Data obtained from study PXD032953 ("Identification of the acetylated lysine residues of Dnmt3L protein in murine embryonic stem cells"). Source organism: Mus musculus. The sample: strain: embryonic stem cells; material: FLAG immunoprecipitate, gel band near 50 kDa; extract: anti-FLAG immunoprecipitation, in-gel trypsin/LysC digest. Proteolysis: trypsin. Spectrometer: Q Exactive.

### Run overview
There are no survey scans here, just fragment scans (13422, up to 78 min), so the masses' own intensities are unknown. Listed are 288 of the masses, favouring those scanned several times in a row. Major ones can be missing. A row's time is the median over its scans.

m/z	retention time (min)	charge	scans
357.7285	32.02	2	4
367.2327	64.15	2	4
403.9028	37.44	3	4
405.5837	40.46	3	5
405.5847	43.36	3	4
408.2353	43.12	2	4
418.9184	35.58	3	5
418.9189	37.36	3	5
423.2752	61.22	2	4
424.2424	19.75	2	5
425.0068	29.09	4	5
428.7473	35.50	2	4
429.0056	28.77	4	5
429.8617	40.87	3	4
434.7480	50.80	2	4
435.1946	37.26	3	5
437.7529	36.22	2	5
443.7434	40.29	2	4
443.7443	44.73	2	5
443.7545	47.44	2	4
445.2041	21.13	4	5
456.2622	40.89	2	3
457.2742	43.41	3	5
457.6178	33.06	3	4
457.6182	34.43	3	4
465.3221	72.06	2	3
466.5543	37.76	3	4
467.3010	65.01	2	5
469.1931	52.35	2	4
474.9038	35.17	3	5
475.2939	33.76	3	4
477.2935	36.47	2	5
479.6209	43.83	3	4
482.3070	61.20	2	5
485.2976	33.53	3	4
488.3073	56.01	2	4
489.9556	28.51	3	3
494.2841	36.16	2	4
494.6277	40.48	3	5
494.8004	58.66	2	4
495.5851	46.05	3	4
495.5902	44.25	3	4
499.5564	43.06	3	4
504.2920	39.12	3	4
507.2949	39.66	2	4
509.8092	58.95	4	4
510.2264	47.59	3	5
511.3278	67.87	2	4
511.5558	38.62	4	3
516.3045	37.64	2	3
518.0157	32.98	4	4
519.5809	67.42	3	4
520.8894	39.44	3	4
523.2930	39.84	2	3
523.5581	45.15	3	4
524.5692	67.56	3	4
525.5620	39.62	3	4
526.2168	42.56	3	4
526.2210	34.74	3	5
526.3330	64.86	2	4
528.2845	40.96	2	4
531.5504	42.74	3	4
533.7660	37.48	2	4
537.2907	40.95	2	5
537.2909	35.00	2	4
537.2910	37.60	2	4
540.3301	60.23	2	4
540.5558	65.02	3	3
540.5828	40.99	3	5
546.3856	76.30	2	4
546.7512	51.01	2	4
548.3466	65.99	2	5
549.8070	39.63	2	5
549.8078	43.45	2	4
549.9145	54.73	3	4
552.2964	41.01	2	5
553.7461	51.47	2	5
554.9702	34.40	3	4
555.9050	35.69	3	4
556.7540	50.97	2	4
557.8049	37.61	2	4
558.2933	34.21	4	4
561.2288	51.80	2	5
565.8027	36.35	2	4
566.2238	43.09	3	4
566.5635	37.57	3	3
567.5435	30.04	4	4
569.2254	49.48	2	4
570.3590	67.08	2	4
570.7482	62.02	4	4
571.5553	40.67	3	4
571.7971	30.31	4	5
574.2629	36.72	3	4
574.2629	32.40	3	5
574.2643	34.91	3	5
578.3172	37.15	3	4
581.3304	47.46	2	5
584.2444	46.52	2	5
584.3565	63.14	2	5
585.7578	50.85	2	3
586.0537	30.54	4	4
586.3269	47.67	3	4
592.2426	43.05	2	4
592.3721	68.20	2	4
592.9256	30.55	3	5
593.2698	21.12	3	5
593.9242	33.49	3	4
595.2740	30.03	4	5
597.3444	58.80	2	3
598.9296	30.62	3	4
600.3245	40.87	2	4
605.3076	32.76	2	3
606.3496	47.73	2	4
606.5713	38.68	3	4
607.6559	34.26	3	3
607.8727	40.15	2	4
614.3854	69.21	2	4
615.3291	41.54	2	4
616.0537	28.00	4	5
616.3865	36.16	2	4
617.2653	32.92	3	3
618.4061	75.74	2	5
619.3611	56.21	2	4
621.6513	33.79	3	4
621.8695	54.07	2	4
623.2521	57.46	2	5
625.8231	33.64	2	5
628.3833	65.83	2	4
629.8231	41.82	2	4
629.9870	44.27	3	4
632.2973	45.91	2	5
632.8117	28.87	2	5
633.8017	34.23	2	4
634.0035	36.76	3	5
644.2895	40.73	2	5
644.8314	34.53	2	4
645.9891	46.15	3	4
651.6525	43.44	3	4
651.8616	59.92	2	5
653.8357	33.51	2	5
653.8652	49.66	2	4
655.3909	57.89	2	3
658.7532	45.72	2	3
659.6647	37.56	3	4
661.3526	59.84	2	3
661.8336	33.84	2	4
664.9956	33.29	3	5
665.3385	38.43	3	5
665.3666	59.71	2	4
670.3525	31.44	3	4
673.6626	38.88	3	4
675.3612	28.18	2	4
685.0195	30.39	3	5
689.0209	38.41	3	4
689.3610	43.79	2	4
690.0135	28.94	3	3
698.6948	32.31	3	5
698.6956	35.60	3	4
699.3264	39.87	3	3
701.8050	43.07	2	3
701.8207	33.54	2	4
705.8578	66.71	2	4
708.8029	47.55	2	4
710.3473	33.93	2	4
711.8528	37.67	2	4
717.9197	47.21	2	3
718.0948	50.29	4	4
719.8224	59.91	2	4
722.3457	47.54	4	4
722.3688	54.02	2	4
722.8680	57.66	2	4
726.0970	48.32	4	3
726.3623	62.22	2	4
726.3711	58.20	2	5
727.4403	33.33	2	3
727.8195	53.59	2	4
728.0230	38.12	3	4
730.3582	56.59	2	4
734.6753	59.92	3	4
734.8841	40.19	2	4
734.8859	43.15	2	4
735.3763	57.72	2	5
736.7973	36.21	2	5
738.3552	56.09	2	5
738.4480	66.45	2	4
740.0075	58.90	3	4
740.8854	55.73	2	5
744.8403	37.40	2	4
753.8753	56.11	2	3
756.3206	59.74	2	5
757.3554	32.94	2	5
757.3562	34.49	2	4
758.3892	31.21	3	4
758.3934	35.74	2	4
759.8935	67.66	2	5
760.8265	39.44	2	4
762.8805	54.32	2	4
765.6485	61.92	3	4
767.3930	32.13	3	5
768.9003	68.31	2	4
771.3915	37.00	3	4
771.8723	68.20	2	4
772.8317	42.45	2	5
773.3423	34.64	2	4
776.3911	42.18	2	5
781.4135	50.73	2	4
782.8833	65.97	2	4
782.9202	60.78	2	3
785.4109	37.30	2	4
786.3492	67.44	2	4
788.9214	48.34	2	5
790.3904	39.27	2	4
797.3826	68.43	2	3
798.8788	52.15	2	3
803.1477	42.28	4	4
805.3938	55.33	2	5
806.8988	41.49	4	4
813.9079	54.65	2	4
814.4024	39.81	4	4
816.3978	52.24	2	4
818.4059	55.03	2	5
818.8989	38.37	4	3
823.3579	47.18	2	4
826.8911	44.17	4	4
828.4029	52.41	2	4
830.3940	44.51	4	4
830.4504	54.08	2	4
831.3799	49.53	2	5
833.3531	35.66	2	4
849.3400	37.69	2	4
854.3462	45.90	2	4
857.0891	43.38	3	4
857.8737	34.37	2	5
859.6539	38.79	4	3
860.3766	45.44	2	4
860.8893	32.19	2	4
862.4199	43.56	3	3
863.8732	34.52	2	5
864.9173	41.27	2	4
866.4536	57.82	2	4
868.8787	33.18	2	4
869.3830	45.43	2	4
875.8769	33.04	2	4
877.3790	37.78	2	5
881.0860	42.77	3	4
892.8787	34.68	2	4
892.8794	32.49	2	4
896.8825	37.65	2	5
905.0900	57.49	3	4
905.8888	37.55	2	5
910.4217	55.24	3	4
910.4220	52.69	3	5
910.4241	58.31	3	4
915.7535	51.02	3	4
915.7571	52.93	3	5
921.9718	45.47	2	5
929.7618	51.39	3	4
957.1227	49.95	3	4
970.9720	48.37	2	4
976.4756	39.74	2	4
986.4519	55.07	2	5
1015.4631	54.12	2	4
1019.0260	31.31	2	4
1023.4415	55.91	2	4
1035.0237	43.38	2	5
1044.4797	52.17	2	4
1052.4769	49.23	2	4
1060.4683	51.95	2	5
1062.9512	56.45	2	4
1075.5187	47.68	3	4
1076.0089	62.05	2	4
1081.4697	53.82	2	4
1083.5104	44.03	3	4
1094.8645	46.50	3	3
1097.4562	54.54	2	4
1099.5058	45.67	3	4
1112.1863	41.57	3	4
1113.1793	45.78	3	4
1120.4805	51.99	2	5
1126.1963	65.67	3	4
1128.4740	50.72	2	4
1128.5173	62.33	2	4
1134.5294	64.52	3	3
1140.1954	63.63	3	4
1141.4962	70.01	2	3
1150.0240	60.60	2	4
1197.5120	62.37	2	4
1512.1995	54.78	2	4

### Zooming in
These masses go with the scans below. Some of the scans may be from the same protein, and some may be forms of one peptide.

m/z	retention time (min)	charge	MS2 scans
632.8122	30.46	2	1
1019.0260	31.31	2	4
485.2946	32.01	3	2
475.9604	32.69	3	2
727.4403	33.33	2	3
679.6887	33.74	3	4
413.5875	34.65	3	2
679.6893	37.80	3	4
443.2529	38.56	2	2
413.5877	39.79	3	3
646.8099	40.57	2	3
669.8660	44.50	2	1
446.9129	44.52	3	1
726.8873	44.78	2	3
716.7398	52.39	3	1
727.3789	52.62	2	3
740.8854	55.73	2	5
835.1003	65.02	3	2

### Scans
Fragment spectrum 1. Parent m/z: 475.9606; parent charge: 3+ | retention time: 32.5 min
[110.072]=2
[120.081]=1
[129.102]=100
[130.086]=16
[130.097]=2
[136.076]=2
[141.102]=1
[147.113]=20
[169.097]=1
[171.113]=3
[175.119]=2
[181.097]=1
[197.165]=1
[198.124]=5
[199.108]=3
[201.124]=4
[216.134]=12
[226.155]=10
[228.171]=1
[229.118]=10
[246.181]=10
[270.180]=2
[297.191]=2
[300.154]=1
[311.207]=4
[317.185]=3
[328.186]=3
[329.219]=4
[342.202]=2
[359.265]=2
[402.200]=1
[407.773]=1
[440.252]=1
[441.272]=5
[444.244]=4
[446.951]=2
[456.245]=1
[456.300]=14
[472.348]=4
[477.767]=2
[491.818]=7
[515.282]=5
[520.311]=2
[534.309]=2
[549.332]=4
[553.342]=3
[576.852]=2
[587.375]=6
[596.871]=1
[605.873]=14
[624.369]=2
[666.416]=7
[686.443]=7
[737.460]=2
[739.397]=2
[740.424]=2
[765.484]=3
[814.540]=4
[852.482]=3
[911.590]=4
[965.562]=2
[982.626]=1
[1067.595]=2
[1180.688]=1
Shortlist:
#1 SKLDAPKVDLLVK (almost certain, 99%)
Protein: DNA (cytosine-5)-methyltransferase 3-like (Dnmt3l, Q9CWR8)
Peak annotations: [(129.102, "y(1)-H2O"), (147.113, "y(1)"), (130.086, "y(1)-NH3"), (605.873, "y(11)(2+)"), (456.300, "y(8)(2+)"), (216.134, "b(2)"), (226.155, "int. PK"), (229.118, "int. LD"), (246.181, "y(2)"), (686.443, "y(6)"), (666.416, "int. PKVDLL"), (491.818, "y(9)(2+)"), (587.375, "y(5)"), (515.282, "b(5)"), (198.124, "b(2)-H2O"), (441.272, "int. VDLL"), (549.332, "y(10)(2+)"), (472.348, "y(4)"), (911.590, "y(8)"), (329.219, "b(3)"), (201.124, "int. LD-CO"), (311.207, "b(3)-H2O"), (814.540, "y(7)"), (444.244, "b(4)"), (328.186, "int. VDL"), (199.108, "b(2)-NH3"), (446.951, "y(12)(3+)"), (534.309, "b(10)(2+)"), (342.202, "int. DLL"), (477.767, "b(9)(2+)"), (359.265, "y(3)"), (297.191, "int. APK"), (740.424, "b(7)"), (228.171, "y(2)-H2O"), (440.252, "int. PKVD"), (407.773, "y(7)(2+)"), (596.871, "y(11)-H2O(2+)"), (169.097, "int. AP"), (1180.688, "b(11)"), (982.626, "y(9)"), (141.102, "int. AP-CO"), (300.154, "int. LDA")]

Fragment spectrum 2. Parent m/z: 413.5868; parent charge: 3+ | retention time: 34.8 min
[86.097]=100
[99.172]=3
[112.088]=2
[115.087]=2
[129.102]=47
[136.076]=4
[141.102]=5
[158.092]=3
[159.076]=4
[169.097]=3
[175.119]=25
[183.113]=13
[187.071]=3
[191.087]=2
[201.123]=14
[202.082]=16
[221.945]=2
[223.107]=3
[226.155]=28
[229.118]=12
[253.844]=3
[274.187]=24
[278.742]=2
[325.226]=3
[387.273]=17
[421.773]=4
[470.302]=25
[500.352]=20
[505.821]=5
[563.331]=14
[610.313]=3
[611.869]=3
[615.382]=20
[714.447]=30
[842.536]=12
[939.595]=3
Shortlist: no reliable match

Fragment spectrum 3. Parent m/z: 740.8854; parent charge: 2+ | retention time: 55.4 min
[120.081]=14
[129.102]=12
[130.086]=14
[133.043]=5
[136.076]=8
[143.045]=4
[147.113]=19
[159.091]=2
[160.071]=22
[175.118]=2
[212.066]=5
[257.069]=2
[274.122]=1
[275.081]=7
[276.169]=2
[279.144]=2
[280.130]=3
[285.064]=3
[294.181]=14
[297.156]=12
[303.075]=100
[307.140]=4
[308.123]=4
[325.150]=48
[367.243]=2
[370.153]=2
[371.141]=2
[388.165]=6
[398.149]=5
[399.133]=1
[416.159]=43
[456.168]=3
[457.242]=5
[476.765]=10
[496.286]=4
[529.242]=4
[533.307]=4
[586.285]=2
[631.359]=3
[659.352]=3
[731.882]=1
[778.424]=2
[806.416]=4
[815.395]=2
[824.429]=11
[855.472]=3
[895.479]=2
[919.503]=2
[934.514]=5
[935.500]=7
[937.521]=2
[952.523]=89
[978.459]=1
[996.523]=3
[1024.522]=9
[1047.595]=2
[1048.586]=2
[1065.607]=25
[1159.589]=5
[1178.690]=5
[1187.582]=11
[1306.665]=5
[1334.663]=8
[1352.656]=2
Shortlist:
#1 [+27.9949]-NC[+57.0215]LLPLREYFK (highly likely, 90%)
Protein: DNA (cytosine-5)-methyltransferase 3-like (Dnmt3l, Q9CWR8)
Peak annotations: [(303.075, "b(2)"), (952.523, "y(7)"), (416.159, "b(3)"), (1065.607, "y(8)"), (147.113, "y(1)"), (130.086, "y(1)-NH3"), (294.181, "y(2)"), (120.081, "immonium F"), (129.102, "y(1)-H2O"), (1187.582, "b(9)"), (476.765, "y(7)(2+)"), (1024.522, "b(8)"), (136.076, "immonium Y"), (1334.663, "b(10)"), (935.500, "y(7)-NH3"), (275.081, "a(2)"), (388.165, "a(3)"), (1178.690, "y(9)"), (1306.665, "a(10)"), (1159.589, "a(9)"), (133.043, "immonium C(cam)"), (934.514, "y(7)-H2O"), (398.149, "b(3)-H2O"), (457.242, "y(3)"), (143.045, "b(1)"), (529.242, "b(4)"), (496.286, "int. PLRE"), (533.307, "y(8)(2+)"), (806.416, "int. PLREYF"), (855.472, "y(6)"), (996.523, "a(8)"), (659.352, "int. PLREY"), (285.064, "b(2)-H2O"), (367.243, "int. PLR"), (1047.595, "y(8)-H2O"), (1048.586, "y(8)-NH3"), (276.169, "y(2)-H2O"), (895.479, "b(7)"), (586.285, "y(4)"), (731.882, "parent-H2O(2+)"), (399.133, "b(3)-NH3"), (274.122, "int. C[+57.0215]L")]

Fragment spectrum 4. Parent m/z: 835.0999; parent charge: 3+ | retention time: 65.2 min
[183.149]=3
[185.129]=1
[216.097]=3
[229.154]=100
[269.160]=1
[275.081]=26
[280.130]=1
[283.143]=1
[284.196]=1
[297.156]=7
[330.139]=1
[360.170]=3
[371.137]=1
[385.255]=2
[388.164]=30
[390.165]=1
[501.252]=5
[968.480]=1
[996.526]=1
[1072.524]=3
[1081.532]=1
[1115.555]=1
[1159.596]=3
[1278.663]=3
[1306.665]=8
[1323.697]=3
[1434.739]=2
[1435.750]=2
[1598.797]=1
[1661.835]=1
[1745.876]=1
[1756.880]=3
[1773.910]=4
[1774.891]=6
Shortlist:
#1 NC[+57.0215]LLPLREYFKYFSQNSLPL isolated at M+1 (about even, 55%)
#2 NC[+57.0215]LLPLREYFKYFSQN[+0.9840]SLPL (less likely, 25%)
#3 NC[+57.0215]LLPLREYFKYFSQ[+0.9840]NSLPL (less likely, 10%)
The extra dalton could be deamidation or an isotope peak.
Protein: DNA (cytosine-5)-methyltransferase 3-like (Dnmt3l, Q9CWR8)
Peak annotations for the first candidate: [(229.154, "y(2)"), (388.164, "b(3)"), (275.081, "b(2)"), (1306.665, "b(10)"), (1774.891, "y(14)-NH3"), (501.252, "b(4)"), (1773.910, "y(14)-H2O"), (1159.596, "b(9)"), (216.097, "int. SQ"), (1072.524, "b(17)-NH3(2+)"), (1278.663, "a(10)"), (360.170, "a(3)"), (1435.750, "b(11)+i"), (1434.739, "b(11)"), (371.137, "b(3)-NH3"), (330.139, "int. SQN"), (996.526, "b(8)")]

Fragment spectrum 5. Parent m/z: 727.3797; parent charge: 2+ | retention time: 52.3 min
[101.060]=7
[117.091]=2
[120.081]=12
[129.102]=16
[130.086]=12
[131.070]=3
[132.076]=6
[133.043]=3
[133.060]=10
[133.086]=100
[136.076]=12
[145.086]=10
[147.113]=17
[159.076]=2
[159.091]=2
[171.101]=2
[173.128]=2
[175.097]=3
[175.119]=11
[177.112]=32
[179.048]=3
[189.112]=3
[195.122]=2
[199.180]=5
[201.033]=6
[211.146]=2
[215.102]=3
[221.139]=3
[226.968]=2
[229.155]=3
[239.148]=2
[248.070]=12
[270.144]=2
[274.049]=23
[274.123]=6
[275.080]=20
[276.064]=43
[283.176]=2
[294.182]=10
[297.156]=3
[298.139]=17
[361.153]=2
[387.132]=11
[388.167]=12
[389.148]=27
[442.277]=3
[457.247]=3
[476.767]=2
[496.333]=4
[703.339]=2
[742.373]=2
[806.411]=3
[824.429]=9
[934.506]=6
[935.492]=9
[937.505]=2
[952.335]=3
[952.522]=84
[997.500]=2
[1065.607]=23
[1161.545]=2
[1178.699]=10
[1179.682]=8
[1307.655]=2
Compared with scan 3, this peptide measures about 27.01 Da lighter. Shared peaks include scan 3's y(1), y(2), y(3), y(7), y(7)(2+), y(8) and y(9). Moved by the same mass: that scan's b(2) to 276.064, b(3) to 389.148, b(8) to 997.500, b(10) to 1307.655.
Shortlist:
#1 N[+0.9840]C[+57.0215]LLPLREYFK (almost certain, 99%)
Protein: DNA (cytosine-5)-methyltransferase 3-like (Dnmt3l, Q9CWR8)
Peak annotations: [(952.522, "y(7)"), (276.064, "b(2)"), (389.148, "b(3)"), (1065.607, "y(8)"), (147.113, "y(1)"), (129.102, "y(1)-H2O"), (130.086, "y(1)-NH3"), (248.070, "a(2)"), (120.081, "immonium F"), (136.076, "immonium Y"), (294.182, "y(2)"), (1178.699, "y(9)"), (935.492, "y(7)-NH3"), (274.123, "int. C[+57.0215]L"), (934.506, "y(7)-H2O"), (457.247, "y(3)"), (133.043, "immonium C(cam)"), (997.500, "b(8)"), (1307.655, "b(10)"), (361.153, "a(3)"), (476.767, "y(7)(2+)"), (211.146, "int. LP")]

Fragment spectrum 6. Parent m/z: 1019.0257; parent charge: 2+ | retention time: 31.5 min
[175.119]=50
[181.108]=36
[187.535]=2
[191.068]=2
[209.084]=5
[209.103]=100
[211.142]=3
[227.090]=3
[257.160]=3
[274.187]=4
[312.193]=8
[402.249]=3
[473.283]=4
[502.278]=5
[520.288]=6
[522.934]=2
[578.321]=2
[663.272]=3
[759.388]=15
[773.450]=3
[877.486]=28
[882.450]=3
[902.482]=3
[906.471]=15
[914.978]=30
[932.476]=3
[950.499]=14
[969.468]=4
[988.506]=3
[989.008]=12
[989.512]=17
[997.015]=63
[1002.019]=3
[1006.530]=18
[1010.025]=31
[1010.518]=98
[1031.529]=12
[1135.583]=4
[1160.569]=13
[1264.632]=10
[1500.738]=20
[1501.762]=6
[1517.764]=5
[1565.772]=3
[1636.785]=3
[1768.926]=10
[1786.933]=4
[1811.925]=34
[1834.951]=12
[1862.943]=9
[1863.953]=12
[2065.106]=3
Shortlist:
#1 HAPLTPK[+27.9949]EEEYLQAQVR (more likely than not, 75%)
#2 something unlisted (less likely, 25%)
Protein: DNA (cytosine-5)-methyltransferase 3-like (Dnmt3l, Q9CWR8), if the peptide is right
Peak annotations: [(209.103, "b(2)"), (1010.518, "parent-NH3(2+)"), (175.119, "y(1)"), (181.108, "a(2)"), (1811.925, "y(15)-NH3"), (1010.025, "parent-H2O(2+)"), (914.978, "y(15)(2+)"), (877.486, "y(7)"), (1500.738, "y(12)-NH3"), (1006.530, "y(8)"), (989.512, "y(8)-NH3"), (759.388, "y(12)(2+)"), (906.471, "y(15)-NH3(2+)"), (950.499, "y(16)(2+)"), (1160.569, "b(10)"), (1863.953, "b(16)+i"), (1031.529, "b(9)"), (1834.951, "a(16)"), (1264.632, "y(10)"), (1862.943, "b(16)"), (312.193, "int. PLT"), (520.288, "b(5)"), (502.278, "b(5)-H2O"), (1517.764, "y(12)"), (1135.583, "y(9)"), (473.283, "y(4)"), (274.187, "y(2)"), (902.482, "b(8)"), (882.450, "b(15)(2+)"), (988.506, "y(8)-H2O"), (402.249, "y(3)"), (257.160, "y(2)-NH3")]

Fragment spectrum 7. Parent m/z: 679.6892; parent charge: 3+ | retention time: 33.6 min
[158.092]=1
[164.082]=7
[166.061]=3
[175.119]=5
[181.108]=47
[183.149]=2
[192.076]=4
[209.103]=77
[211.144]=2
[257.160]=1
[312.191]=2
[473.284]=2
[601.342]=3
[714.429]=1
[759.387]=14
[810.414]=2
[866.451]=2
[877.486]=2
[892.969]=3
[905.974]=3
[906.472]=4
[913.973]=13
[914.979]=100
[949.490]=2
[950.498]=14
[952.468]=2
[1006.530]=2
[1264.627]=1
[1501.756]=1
Shortlist:
#1 HAPLT[+27.9949]PKEEEYLQAQVR (less likely, 30%)
#2 HAPLTPK[+27.9949]EEEYLQAQVR (less likely, 5%)
#3 something unlisted (more likely than not, 65%)
The fragments leave the site open.
Protein: DNA (cytosine-5)-methyltransferase 3-like (Dnmt3l, Q9CWR8), if the peptide is right
Peak annotations for the first candidate: [(914.979, "y(15)(2+)"), (209.103, "b(2)"), (181.108, "a(2)"), (950.498, "y(16)(2+)"), (175.119, "y(1)"), (906.472, "y(15)-NH3(2+)"), (905.974, "y(15)-H2O(2+)"), (601.342, "y(5)"), (877.486, "y(7)"), (183.149, "int. PL-CO"), (211.144, "int. PL"), (866.451, "y(14)(2+)"), (1006.530, "y(8)"), (473.284, "y(4)"), (714.429, "y(6)"), (158.092, "y(1)-NH3"), (1264.627, "y(10)"), (257.160, "y(2)-NH3")]

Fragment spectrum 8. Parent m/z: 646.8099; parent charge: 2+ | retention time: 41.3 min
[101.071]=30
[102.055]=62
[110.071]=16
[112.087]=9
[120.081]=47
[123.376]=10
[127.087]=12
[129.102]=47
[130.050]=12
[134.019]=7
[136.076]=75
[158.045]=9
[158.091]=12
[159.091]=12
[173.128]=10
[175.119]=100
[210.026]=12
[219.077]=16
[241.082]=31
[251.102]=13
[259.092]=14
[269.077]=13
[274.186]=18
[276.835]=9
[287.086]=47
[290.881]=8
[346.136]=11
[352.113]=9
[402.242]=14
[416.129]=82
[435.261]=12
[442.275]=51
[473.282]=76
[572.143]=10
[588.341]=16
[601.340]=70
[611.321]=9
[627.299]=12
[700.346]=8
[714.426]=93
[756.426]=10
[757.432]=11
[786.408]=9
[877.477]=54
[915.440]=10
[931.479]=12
Shortlist:
#1 [+27.9949]-EEEYLQAQVR (highly likely, 90%)
Protein: DNA (cytosine-5)-methyltransferase 3-like (Dnmt3l, Q9CWR8)
Peak annotations: [(175.119, "y(1)"), (714.426, "y(6)"), (416.129, "b(3)"), (473.282, "y(4)"), (136.076, "immonium Y"), (601.340, "y(5)"), (102.055, "immonium E"), (877.477, "y(7)"), (287.086, "b(2)"), (101.071, "immonium Q"), (274.186, "y(2)"), (259.092, "a(2)"), (402.242, "y(3)"), (269.077, "b(2)-H2O"), (130.050, "a(1)"), (158.091, "y(1)-NH3"), (112.087, "immonium R-NH3"), (158.045, "b(1)")]

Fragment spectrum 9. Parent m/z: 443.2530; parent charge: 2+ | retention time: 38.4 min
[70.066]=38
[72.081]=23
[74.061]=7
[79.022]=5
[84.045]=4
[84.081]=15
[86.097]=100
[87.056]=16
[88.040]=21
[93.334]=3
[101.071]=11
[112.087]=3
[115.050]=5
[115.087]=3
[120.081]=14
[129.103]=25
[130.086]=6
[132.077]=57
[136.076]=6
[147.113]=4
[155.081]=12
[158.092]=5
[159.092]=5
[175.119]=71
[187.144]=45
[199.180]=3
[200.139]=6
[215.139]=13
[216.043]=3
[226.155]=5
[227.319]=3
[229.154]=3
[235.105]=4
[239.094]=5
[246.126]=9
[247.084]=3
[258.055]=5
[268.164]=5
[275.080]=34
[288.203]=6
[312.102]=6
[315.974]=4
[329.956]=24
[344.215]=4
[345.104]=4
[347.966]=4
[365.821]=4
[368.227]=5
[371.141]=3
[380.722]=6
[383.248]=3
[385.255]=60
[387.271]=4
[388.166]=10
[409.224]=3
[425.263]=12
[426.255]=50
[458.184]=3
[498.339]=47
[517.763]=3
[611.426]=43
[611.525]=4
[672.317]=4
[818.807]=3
Shortlist:
#1 NC[+57.0215]LLPLR (almost certain, 98%)
Protein: DNA (cytosine-5)-methyltransferase 3-like (Dnmt3l, Q9CWR8)
Peak annotations: [(86.097, "immonium L/I"), (175.119, "y(1)"), (385.255, "y(3)"), (498.339, "y(4)"), (611.426, "y(5)"), (70.066, "immonium P"), (275.080, "b(2)"), (87.056, "a(1)"), (388.166, "b(3)"), (288.203, "y(2)"), (258.055, "b(2)-NH3"), (368.227, "y(3)-NH3"), (158.092, "y(1)-NH3"), (371.141, "b(3)-NH3"), (112.087, "immonium R-NH3"), (247.084, "a(2)")]

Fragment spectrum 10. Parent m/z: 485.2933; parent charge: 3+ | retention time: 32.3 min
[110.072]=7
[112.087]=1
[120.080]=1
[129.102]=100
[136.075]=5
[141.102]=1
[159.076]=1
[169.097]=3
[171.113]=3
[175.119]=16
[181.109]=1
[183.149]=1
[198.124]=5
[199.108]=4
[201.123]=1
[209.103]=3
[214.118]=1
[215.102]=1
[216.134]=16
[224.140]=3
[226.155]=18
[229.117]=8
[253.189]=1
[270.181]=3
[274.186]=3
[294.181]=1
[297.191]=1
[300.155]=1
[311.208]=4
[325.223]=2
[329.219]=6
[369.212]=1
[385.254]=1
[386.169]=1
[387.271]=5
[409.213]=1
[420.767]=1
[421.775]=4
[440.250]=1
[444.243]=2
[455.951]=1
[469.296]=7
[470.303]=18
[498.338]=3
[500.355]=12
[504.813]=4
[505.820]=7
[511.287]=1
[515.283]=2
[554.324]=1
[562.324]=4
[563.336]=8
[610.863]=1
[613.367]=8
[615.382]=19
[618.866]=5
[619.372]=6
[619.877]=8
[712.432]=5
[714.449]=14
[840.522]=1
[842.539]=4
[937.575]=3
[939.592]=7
Shortlist: no peptide assigned

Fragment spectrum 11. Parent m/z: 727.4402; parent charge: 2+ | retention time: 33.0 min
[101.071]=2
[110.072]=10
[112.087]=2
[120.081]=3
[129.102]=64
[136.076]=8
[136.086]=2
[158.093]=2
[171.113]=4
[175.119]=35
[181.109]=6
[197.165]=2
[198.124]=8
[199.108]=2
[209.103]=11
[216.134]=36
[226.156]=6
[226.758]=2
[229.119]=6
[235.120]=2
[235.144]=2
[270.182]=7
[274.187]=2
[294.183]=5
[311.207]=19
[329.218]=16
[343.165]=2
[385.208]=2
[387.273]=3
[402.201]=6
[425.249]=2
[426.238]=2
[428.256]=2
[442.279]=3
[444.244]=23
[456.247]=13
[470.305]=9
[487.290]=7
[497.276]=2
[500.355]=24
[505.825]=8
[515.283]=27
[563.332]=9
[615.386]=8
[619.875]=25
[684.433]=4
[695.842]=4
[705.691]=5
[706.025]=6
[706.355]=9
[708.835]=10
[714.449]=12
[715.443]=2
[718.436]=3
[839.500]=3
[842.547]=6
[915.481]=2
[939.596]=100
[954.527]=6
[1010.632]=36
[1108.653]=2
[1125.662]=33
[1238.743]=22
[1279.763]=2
Shortlist: unidentified

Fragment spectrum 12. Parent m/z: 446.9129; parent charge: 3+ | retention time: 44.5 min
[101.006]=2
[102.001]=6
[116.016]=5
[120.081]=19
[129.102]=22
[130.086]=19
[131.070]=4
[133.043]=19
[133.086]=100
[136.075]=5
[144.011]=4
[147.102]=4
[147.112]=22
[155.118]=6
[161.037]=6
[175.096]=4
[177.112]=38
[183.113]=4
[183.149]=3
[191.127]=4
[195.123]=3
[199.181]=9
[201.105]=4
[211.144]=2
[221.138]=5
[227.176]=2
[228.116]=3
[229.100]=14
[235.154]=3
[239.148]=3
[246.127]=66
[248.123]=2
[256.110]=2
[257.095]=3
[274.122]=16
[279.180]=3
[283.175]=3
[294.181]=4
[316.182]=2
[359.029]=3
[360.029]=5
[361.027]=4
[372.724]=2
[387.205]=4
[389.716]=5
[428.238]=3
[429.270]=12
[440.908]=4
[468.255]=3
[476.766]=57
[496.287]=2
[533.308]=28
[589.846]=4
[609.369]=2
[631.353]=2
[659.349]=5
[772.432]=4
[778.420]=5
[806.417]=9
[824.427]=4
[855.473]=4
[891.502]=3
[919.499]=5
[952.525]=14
Compared with scan 5, the neutral mass is about 115.03 Da lighter. The peaks in common include scan 5's y(1), y(2), y(7) and y(7)(2+). Moved by the same mass: that scan's b(3) to 274.122 (b(2) here).
Shortlist:
#1 C[+57.0215]LLPLREYFK (almost certain, 99%)
Protein: DNA (cytosine-5)-methyltransferase 3-like (Dnmt3l, Q9CWR8)
Peak annotations: [(246.127, "a(2)"), (476.766, "y(7)(2+)"), (533.308, "y(8)(2+)"), (129.102, "y(1)-H2O"), (147.112, "y(1)"), (120.081, "immonium F"), (133.043, "a(1)"), (130.086, "y(1)-NH3"), (274.122, "b(2)"), (952.525, "y(7)"), (199.181, "int. LL-CO"), (806.417, "int. PLREYF"), (659.349, "int. PLREY"), (136.075, "immonium Y"), (440.908, "parent-H2O(3+)"), (294.181, "y(2)"), (387.205, "b(3)"), (589.846, "y(9)(2+)"), (855.473, "y(6)"), (183.149, "int. LP-CO"), (468.255, "y(7)-NH3(2+)"), (428.238, "y(6)(2+)"), (256.110, "b(2)-H2O"), (227.176, "int. LL"), (496.287, "int. PLRE"), (211.144, "int. LP")]

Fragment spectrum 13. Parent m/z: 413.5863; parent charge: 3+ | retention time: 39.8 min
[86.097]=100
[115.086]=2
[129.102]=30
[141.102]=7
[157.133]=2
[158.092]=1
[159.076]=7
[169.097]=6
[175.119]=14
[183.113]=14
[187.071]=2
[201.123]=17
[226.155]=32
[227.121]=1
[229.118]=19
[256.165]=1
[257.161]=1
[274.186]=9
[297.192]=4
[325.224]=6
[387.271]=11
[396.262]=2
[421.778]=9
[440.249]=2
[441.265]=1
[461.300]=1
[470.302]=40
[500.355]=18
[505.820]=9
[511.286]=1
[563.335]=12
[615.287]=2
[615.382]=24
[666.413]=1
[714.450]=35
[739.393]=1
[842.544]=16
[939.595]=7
Shortlist: no peptide assigned

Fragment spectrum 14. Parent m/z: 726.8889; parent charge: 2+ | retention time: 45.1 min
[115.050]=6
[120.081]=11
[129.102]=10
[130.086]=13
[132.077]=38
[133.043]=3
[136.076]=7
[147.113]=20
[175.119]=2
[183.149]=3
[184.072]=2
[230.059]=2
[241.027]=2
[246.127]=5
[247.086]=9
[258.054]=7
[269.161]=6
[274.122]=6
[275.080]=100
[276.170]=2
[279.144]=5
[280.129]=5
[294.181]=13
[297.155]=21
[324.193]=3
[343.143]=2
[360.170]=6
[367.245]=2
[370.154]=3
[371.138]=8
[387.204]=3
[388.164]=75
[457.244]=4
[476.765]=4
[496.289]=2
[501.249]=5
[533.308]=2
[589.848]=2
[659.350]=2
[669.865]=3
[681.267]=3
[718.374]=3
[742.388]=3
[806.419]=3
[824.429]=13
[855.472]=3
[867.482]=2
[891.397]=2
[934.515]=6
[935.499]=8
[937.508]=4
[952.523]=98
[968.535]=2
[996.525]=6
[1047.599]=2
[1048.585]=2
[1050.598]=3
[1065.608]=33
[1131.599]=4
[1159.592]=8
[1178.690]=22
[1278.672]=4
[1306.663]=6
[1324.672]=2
Against scan 5, the neutral mass is about 0.98 Da lighter. Recurring here: scan 5's y(1), y(2), y(3), y(7), y(7)(2+), y(8) and y(9). Shifted by that mass: scan 5's b(2) to 275.080, b(3) to 388.164, b(8) to 996.525, b(10) to 1306.663.
Shortlist:
#1 NC[+57.0215]LLPLREYFK (almost certain, 99%)
Protein: DNA (cytosine-5)-methyltransferase 3-like (Dnmt3l, Q9CWR8)
Peak annotations: [(275.080, "b(2)"), (952.523, "y(7)"), (388.164, "b(3)"), (1065.608, "y(8)"), (1178.690, "y(9)"), (147.113, "y(1)"), (294.181, "y(2)"), (130.086, "y(1)-NH3"), (120.081, "immonium F"), (129.102, "y(1)-H2O"), (247.086, "a(2)"), (371.138, "b(3)-NH3"), (1159.592, "b(9)"), (935.499, "y(7)-NH3"), (136.076, "immonium Y"), (258.054, "b(2)-NH3"), (1306.663, "b(10)"), (360.170, "a(3)"), (996.525, "b(8)"), (934.515, "y(7)-H2O"), (274.122, "int. C[+57.0215]L"), (501.249, "b(4)"), (246.127, "int. C[+57.0215]L-CO"), (1131.599, "a(9)"), (1278.672, "a(10)"), (457.244, "y(3)"), (476.765, "y(7)(2+)"), (370.154, "b(3)-H2O"), (742.388, "y(5)"), (806.419, "int. PLREYF"), (133.043, "immonium C(cam)"), (669.865, "y(10)(2+)"), (855.472, "y(6)"), (387.204, "int. C[+57.0215]LL"), (718.374, "parent-NH3(2+)"), (1047.599, "y(8)-H2O"), (533.308, "y(8)(2+)"), (1048.585, "y(8)-NH3"), (367.245, "int. PLR"), (496.289, "int. PLRE"), (968.535, "a(8)"), (659.350, "int. PLREY"), (276.170, "y(2)-H2O"), (867.482, "b(7)"), (589.848, "y(9)(2+)")]

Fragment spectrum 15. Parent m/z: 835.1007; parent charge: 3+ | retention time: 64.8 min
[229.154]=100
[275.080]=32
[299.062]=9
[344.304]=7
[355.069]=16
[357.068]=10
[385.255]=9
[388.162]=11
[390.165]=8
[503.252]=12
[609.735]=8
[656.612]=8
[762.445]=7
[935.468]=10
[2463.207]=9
Shortlist:
#1 NC[+57.0215]LLPLREYFKYFSQNSLPL isolated at M+1 (about even, 50%)
#2 NC[+57.0215]LLPLREYFKYFSQN[+0.9840]SLPL (less likely, 5%)
#3 something unlisted (about even, 45%)
The extra dalton could be deamidation or an isotope peak.
Protein: DNA (cytosine-5)-methyltransferase 3-like (Dnmt3l, Q9CWR8), if the peptide is right
Peak annotations for the first candidate: [(229.154, "y(2)"), (275.080, "b(2)"), (388.162, "b(3)")]

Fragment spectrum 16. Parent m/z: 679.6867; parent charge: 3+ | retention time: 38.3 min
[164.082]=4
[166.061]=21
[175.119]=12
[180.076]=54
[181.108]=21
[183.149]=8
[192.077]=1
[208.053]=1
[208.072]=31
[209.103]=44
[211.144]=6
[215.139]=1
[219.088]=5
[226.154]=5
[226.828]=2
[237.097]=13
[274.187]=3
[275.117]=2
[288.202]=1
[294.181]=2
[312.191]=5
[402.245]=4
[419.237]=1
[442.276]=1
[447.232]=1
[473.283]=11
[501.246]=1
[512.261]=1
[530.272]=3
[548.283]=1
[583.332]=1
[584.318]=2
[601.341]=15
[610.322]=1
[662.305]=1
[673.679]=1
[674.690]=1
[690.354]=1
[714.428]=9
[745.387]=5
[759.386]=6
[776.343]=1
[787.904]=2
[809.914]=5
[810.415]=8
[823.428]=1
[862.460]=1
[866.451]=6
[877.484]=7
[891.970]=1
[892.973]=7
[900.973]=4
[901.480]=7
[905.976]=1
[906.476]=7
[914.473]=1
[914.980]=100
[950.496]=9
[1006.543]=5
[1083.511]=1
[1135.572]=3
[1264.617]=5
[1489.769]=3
Relative to scan 8, the neutral mass is about 744.43 Da heavier. Shared peaks include scan 8's y(1), y(2), y(3), y(4), y(5), y(6) and y(7).
Shortlist:
#1 HAPLT[+27.9949]PKEEEYLQAQVR (highly likely, 90%)
Protein: DNA (cytosine-5)-methyltransferase 3-like (Dnmt3l, Q9CWR8)
Peak annotations: [(914.980, "y(15)(2+)"), (209.103, "b(2)"), (181.108, "a(2)"), (601.341, "y(5)"), (175.119, "y(1)"), (473.283, "y(4)"), (950.496, "y(16)(2+)"), (714.428, "y(6)"), (810.415, "y(13)(2+)+i"), (183.149, "int. PL-CO"), (906.476, "y(15)-NH3(2+)"), (877.484, "y(7)"), (211.144, "int. PL"), (866.451, "y(14)(2+)"), (226.154, "int. PK"), (1006.543, "y(8)"), (1264.617, "y(10)"), (809.914, "y(13)(2+)"), (745.387, "y(12)(2+)"), (402.245, "y(3)"), (1135.572, "y(9)"), (1489.769, "y(12)"), (274.187, "y(2)"), (530.272, "b(5)-H2O"), (584.318, "y(5)-NH3"), (610.322, "y(15)(3+)"), (905.976, "y(15)-H2O(2+)"), (662.305, "b(11)(2+)"), (673.679, "parent-H2O(3+)"), (776.343, "int. PKEEEY"), (419.237, "b(4)"), (548.283, "b(5)")]

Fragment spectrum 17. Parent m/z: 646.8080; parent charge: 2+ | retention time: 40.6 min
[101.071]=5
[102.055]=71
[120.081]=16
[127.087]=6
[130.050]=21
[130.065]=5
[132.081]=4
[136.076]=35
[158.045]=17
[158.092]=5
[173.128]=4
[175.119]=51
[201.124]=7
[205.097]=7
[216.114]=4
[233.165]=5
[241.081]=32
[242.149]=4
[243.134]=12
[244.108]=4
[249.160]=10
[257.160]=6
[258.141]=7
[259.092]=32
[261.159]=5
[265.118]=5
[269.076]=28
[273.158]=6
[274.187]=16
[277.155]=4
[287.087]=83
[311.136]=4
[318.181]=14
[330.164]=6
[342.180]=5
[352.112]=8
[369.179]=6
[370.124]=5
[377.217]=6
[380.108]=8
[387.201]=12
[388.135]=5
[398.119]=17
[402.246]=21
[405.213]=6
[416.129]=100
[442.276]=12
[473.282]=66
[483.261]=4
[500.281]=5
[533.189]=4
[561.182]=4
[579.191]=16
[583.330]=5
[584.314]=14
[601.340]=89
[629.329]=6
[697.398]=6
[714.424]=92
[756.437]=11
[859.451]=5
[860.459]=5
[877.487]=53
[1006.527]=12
Same precursor as scan 8. The peaks in common include that scan's b(3), y(1), y(2), y(3), y(4), y(5), y(6) and y(7).
Shortlist:
#1 [+27.9949]-EEEYLQAQVR (highly likely, 90%)
Protein: DNA (cytosine-5)-methyltransferase 3-like (Dnmt3l, Q9CWR8)
Peak annotations: [(416.129, "b(3)"), (714.424, "y(6)"), (601.340, "y(5)"), (287.087, "b(2)"), (102.055, "immonium E"), (473.282, "y(4)"), (877.487, "y(7)"), (175.119, "y(1)"), (136.076, "immonium Y"), (259.092, "a(2)"), (269.076, "b(2)-H2O"), (130.050, "a(1)"), (402.246, "y(3)"), (398.119, "b(3)-H2O"), (158.045, "b(1)"), (274.187, "y(2)"), (579.191, "b(4)"), (584.314, "y(5)-NH3"), (1006.527, "y(8)"), (249.160, "int. YL-CO"), (405.213, "int. YLQ"), (697.398, "y(6)-NH3"), (257.160, "y(2)-NH3"), (860.459, "y(7)-NH3"), (388.135, "a(3)"), (158.092, "y(1)-NH3"), (101.071, "immonium Q"), (277.155, "int. YL"), (561.182, "b(4)-H2O"), (242.149, "int. LQ")]

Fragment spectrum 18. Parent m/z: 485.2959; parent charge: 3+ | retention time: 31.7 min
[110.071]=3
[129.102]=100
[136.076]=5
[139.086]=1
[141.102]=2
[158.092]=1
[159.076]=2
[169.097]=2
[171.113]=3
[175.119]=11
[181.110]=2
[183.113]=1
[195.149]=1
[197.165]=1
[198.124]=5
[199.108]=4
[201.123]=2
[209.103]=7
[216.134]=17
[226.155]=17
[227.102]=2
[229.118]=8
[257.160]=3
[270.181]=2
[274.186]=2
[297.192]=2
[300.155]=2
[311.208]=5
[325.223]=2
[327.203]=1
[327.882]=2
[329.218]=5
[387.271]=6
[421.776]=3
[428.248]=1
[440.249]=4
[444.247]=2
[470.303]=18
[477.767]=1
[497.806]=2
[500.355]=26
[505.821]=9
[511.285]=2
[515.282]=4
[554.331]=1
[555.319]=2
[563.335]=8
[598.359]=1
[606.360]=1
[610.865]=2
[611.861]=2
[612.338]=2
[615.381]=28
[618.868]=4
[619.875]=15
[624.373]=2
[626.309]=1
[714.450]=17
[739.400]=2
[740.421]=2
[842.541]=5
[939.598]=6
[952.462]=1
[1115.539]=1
Shortlist: unassigned

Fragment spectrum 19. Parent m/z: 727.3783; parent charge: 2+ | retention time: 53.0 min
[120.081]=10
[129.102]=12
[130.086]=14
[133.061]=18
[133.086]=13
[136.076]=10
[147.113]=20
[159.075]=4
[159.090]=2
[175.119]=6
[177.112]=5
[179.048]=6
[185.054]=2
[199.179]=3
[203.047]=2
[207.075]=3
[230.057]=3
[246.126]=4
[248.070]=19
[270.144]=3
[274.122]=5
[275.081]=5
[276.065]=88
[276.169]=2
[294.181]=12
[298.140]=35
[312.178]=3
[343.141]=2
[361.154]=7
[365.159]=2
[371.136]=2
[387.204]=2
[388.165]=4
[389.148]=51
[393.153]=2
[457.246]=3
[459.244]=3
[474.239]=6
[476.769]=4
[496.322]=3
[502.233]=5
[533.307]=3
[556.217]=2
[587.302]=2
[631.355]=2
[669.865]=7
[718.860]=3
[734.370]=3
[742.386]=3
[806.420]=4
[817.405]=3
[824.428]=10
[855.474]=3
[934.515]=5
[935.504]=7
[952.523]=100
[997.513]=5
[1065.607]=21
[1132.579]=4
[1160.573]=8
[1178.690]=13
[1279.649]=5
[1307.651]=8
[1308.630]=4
Same precursor as scan 5. Shared peaks include that scan's b(10), y(1), y(2), y(3), y(7), y(7)(2+), y(8) and y(9).
Shortlist:
#1 N[+0.9840]C[+57.0215]LLPLREYFK (almost certain, 99%)
Protein: DNA (cytosine-5)-methyltransferase 3-like (Dnmt3l, Q9CWR8)
Peak annotations: [(952.523, "y(7)"), (276.065, "b(2)"), (389.148, "b(3)"), (1065.607, "y(8)"), (147.113, "y(1)"), (248.070, "a(2)"), (130.086, "y(1)-NH3"), (1178.690, "y(9)"), (129.102, "y(1)-H2O"), (294.181, "y(2)"), (120.081, "immonium F"), (136.076, "immonium Y"), (1160.573, "b(9)"), (1307.651, "b(10)"), (935.504, "y(7)-NH3"), (361.154, "a(3)"), (669.865, "y(10)(2+)"), (474.239, "a(4)"), (934.515, "y(7)-H2O"), (1279.649, "a(10)"), (502.233, "b(4)"), (274.122, "int. C[+57.0215]L"), (997.513, "b(8)"), (1132.579, "a(9)"), (246.126, "int. C[+57.0215]L-CO"), (476.769, "y(7)(2+)"), (806.420, "int. PLREYF"), (457.246, "y(3)"), (533.307, "y(8)(2+)"), (742.386, "y(5)"), (855.474, "y(6)"), (718.860, "parent-NH3(2+)"), (371.136, "b(3)-H2O"), (387.204, "int. C[+57.0215]LL"), (276.169, "y(2)-H2O")]

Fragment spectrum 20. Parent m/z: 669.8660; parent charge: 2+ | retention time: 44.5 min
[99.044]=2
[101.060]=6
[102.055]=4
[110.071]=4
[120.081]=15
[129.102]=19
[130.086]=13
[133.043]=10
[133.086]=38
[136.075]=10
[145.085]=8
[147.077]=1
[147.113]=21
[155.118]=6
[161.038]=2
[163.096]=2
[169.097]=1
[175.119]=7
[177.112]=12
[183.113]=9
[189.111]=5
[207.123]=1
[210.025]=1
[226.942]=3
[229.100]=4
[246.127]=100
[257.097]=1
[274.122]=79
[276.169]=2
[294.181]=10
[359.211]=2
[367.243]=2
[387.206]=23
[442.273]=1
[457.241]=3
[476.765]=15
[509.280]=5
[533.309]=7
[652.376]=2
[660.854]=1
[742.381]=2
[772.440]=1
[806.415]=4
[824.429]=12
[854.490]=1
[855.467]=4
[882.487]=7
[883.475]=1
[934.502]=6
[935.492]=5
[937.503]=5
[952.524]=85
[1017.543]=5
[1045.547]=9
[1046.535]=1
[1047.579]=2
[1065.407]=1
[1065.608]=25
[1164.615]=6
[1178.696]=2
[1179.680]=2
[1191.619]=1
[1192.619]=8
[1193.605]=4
Same neutral mass as scan 12, in a different charge state and at about the same time. The peaks in common include that scan's b(2), b(3), y(1), y(2), y(6), y(7), y(7)(2+) and y(8)(2+).
Shortlist:
#1 C[+57.0215]LLPLREYFK (almost certain, 99%)
Protein: DNA (cytosine-5)-methyltransferase 3-like (Dnmt3l, Q9CWR8)
Peak annotations: [(246.127, "a(2)"), (952.524, "y(7)"), (274.122, "b(2)"), (1065.608, "y(8)"), (387.206, "b(3)"), (147.113, "y(1)"), (129.102, "y(1)-H2O"), (476.765, "y(7)(2+)"), (120.081, "immonium F"), (130.086, "y(1)-NH3"), (133.043, "a(1)"), (294.181, "y(2)"), (136.075, "immonium Y"), (1045.547, "b(8)"), (1192.619, "b(9)"), (533.309, "y(8)(2+)"), (882.487, "b(7)"), (1164.615, "a(9)"), (934.502, "y(7)-H2O"), (935.492, "y(7)-NH3"), (102.055, "immonium E"), (806.415, "int. PLREYF"), (855.467, "y(6)"), (457.241, "y(3)"), (359.211, "a(3)"), (1178.696, "y(9)"), (742.381, "y(5)"), (276.169, "y(2)-H2O"), (367.243, "int. PLR"), (660.854, "parent-H2O(2+)"), (854.490, "a(7)")]

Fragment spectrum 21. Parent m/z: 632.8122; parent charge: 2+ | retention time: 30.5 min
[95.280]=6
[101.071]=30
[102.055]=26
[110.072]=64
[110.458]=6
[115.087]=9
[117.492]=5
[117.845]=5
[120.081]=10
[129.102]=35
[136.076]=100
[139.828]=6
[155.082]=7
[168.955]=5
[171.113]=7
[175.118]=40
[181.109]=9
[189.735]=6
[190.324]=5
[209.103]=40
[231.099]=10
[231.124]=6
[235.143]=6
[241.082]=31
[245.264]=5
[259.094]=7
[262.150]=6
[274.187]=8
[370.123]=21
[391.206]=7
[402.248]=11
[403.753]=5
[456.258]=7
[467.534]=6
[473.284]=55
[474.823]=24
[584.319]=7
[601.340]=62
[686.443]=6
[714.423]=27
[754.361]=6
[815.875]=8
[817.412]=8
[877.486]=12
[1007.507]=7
Compared with scan 17, the neutral mass is about 27.99 Da lighter. Recurring here: that scan's y(1), y(2), y(3), y(4), y(5), y(6) and y(7). Moved by the same mass: scan 17's b(2) to 259.094.
Shortlist:
#1 EEEYLQAQVR (almost certain, 99%)
Protein: DNA (cytosine-5)-methyltransferase 3-like (Dnmt3l, Q9CWR8)
Peak annotations: [(136.076, "immonium Y"), (601.340, "y(5)"), (473.284, "y(4)"), (175.118, "y(1)"), (241.082, "b(2)-H2O"), (101.071, "immonium Q"), (714.423, "y(6)"), (102.055, "a(1)"), (370.123, "b(3)-H2O"), (877.486, "y(7)"), (402.248, "y(3)"), (231.099, "a(2)"), (274.187, "y(2)"), (584.319, "y(5)-NH3"), (259.094, "b(2)"), (456.258, "y(4)-NH3")]

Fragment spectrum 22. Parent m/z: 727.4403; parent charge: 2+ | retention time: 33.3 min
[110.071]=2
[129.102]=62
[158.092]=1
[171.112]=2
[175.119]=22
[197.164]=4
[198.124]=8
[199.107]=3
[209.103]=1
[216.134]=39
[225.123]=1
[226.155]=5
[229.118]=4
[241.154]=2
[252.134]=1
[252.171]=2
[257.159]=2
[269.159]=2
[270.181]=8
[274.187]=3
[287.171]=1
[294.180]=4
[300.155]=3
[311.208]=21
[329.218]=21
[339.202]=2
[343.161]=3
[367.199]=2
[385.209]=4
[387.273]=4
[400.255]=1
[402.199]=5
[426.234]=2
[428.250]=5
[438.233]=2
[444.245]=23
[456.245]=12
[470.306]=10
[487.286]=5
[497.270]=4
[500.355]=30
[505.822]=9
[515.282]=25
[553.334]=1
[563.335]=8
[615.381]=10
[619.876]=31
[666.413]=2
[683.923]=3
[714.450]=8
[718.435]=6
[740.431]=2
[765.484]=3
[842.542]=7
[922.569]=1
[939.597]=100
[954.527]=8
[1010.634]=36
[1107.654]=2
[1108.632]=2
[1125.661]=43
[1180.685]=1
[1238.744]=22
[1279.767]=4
Shortlist: unidentified

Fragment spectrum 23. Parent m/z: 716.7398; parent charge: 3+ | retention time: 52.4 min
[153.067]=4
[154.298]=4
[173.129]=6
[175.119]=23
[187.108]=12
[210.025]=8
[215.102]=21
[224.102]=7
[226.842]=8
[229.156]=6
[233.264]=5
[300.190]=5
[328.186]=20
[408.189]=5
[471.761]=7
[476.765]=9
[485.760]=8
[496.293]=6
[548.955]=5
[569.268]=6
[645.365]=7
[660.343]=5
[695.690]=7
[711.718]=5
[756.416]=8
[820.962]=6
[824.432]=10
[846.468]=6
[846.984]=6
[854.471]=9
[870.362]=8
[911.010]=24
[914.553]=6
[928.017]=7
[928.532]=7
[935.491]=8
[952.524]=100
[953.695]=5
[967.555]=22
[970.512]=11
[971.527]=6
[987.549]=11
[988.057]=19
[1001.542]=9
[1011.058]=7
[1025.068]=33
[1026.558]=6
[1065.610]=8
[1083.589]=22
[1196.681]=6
Shortlist: not identified

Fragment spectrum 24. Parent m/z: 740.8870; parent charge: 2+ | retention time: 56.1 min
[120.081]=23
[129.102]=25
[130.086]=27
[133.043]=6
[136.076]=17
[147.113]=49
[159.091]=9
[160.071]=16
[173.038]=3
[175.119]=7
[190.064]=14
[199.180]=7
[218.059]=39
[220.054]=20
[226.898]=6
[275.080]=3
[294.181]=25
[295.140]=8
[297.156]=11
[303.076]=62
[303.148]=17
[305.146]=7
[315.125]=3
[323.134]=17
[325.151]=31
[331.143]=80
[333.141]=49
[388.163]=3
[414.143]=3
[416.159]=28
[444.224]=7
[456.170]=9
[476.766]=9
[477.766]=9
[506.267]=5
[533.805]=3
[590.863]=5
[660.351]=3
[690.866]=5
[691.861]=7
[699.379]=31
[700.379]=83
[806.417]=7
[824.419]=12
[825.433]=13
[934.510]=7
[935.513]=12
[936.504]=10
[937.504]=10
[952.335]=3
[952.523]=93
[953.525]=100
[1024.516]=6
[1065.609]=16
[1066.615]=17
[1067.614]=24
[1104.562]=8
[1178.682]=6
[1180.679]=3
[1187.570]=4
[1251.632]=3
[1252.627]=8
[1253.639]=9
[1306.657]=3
Same precursor as scan 3. The peaks in common include scan 3's b(3), b(8), y(1), y(2), y(7), y(7)(2+), y(8) and y(9).
Shortlist:
#1 [+27.9949]-NC[+57.0215]LLPLREYFK (highly likely, 90%)
Protein: DNA (cytosine-5)-methyltransferase 3-like (Dnmt3l, Q9CWR8)
Peak annotations: [(953.525, "y(7)+i"), (952.523, "y(7)"), (303.076, "b(2)"), (147.113, "y(1)"), (416.159, "b(3)"), (130.086, "y(1)-NH3"), (129.102, "y(1)-H2O"), (294.181, "y(2)"), (120.081, "immonium F"), (136.076, "immonium Y"), (1066.615, "y(8)+i"), (1065.609, "y(8)"), (476.766, "y(7)(2+)"), (806.417, "int. PLREYF"), (934.510, "y(7)-H2O"), (1024.516, "b(8)"), (133.043, "immonium C(cam)"), (1178.682, "y(9)"), (275.080, "a(2)"), (388.163, "a(3)")]

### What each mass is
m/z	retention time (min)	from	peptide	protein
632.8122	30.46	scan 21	EEEYLQAQVR	Dnmt3l
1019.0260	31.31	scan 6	HAPLTPK[+27.9949]EEEYLQAQVR (uncertain)	Dnmt3l, if the peptide is right
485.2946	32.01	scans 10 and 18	unassigned	-
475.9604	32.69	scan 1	SKLDAPKVDLLVK	Dnmt3l
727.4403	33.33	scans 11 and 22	unassigned	-
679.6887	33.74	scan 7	HAPLT[+27.9949]PKEEEYLQAQVR (only a guess)	Dnmt3l, if the peptide is right
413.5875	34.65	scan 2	unassigned	-
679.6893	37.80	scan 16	HAPLT[+27.9949]PKEEEYLQAQVR	Dnmt3l
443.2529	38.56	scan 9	NC[+57.0215]LLPLR	Dnmt3l
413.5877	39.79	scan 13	unassigned	-
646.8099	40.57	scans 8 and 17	[+27.9949]-EEEYLQAQVR	Dnmt3l
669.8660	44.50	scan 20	C[+57.0215]LLPLREYFK	Dnmt3l
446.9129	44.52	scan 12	C[+57.0215]LLPLREYFK	Dnmt3l
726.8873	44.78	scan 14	NC[+57.0215]LLPLREYFK	Dnmt3l
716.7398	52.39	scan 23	unassigned	-
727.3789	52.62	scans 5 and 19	N[+0.9840]C[+57.0215]LLPLREYFK	Dnmt3l
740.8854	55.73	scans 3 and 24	[+27.9949]-NC[+57.0215]LLPLREYFK	Dnmt3l
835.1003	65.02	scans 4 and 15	NC[+57.0215]LLPLREYFKYFSQNSLPL isolated at M+1 (uncertain)	Dnmt3l

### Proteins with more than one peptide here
- Scans 1, 3, 4, 5, 8, 9, 12, 14, 16, 17, 19, 20, 21 and 24: 7 peptides of DNA (cytosine-5)-methyltransferase 3-like (Dnmt3l, Q9CWR8). These scans cover residues 370-386 and 389-421 of its 421 residues. Scans 6, 7 and 15 may belong here too.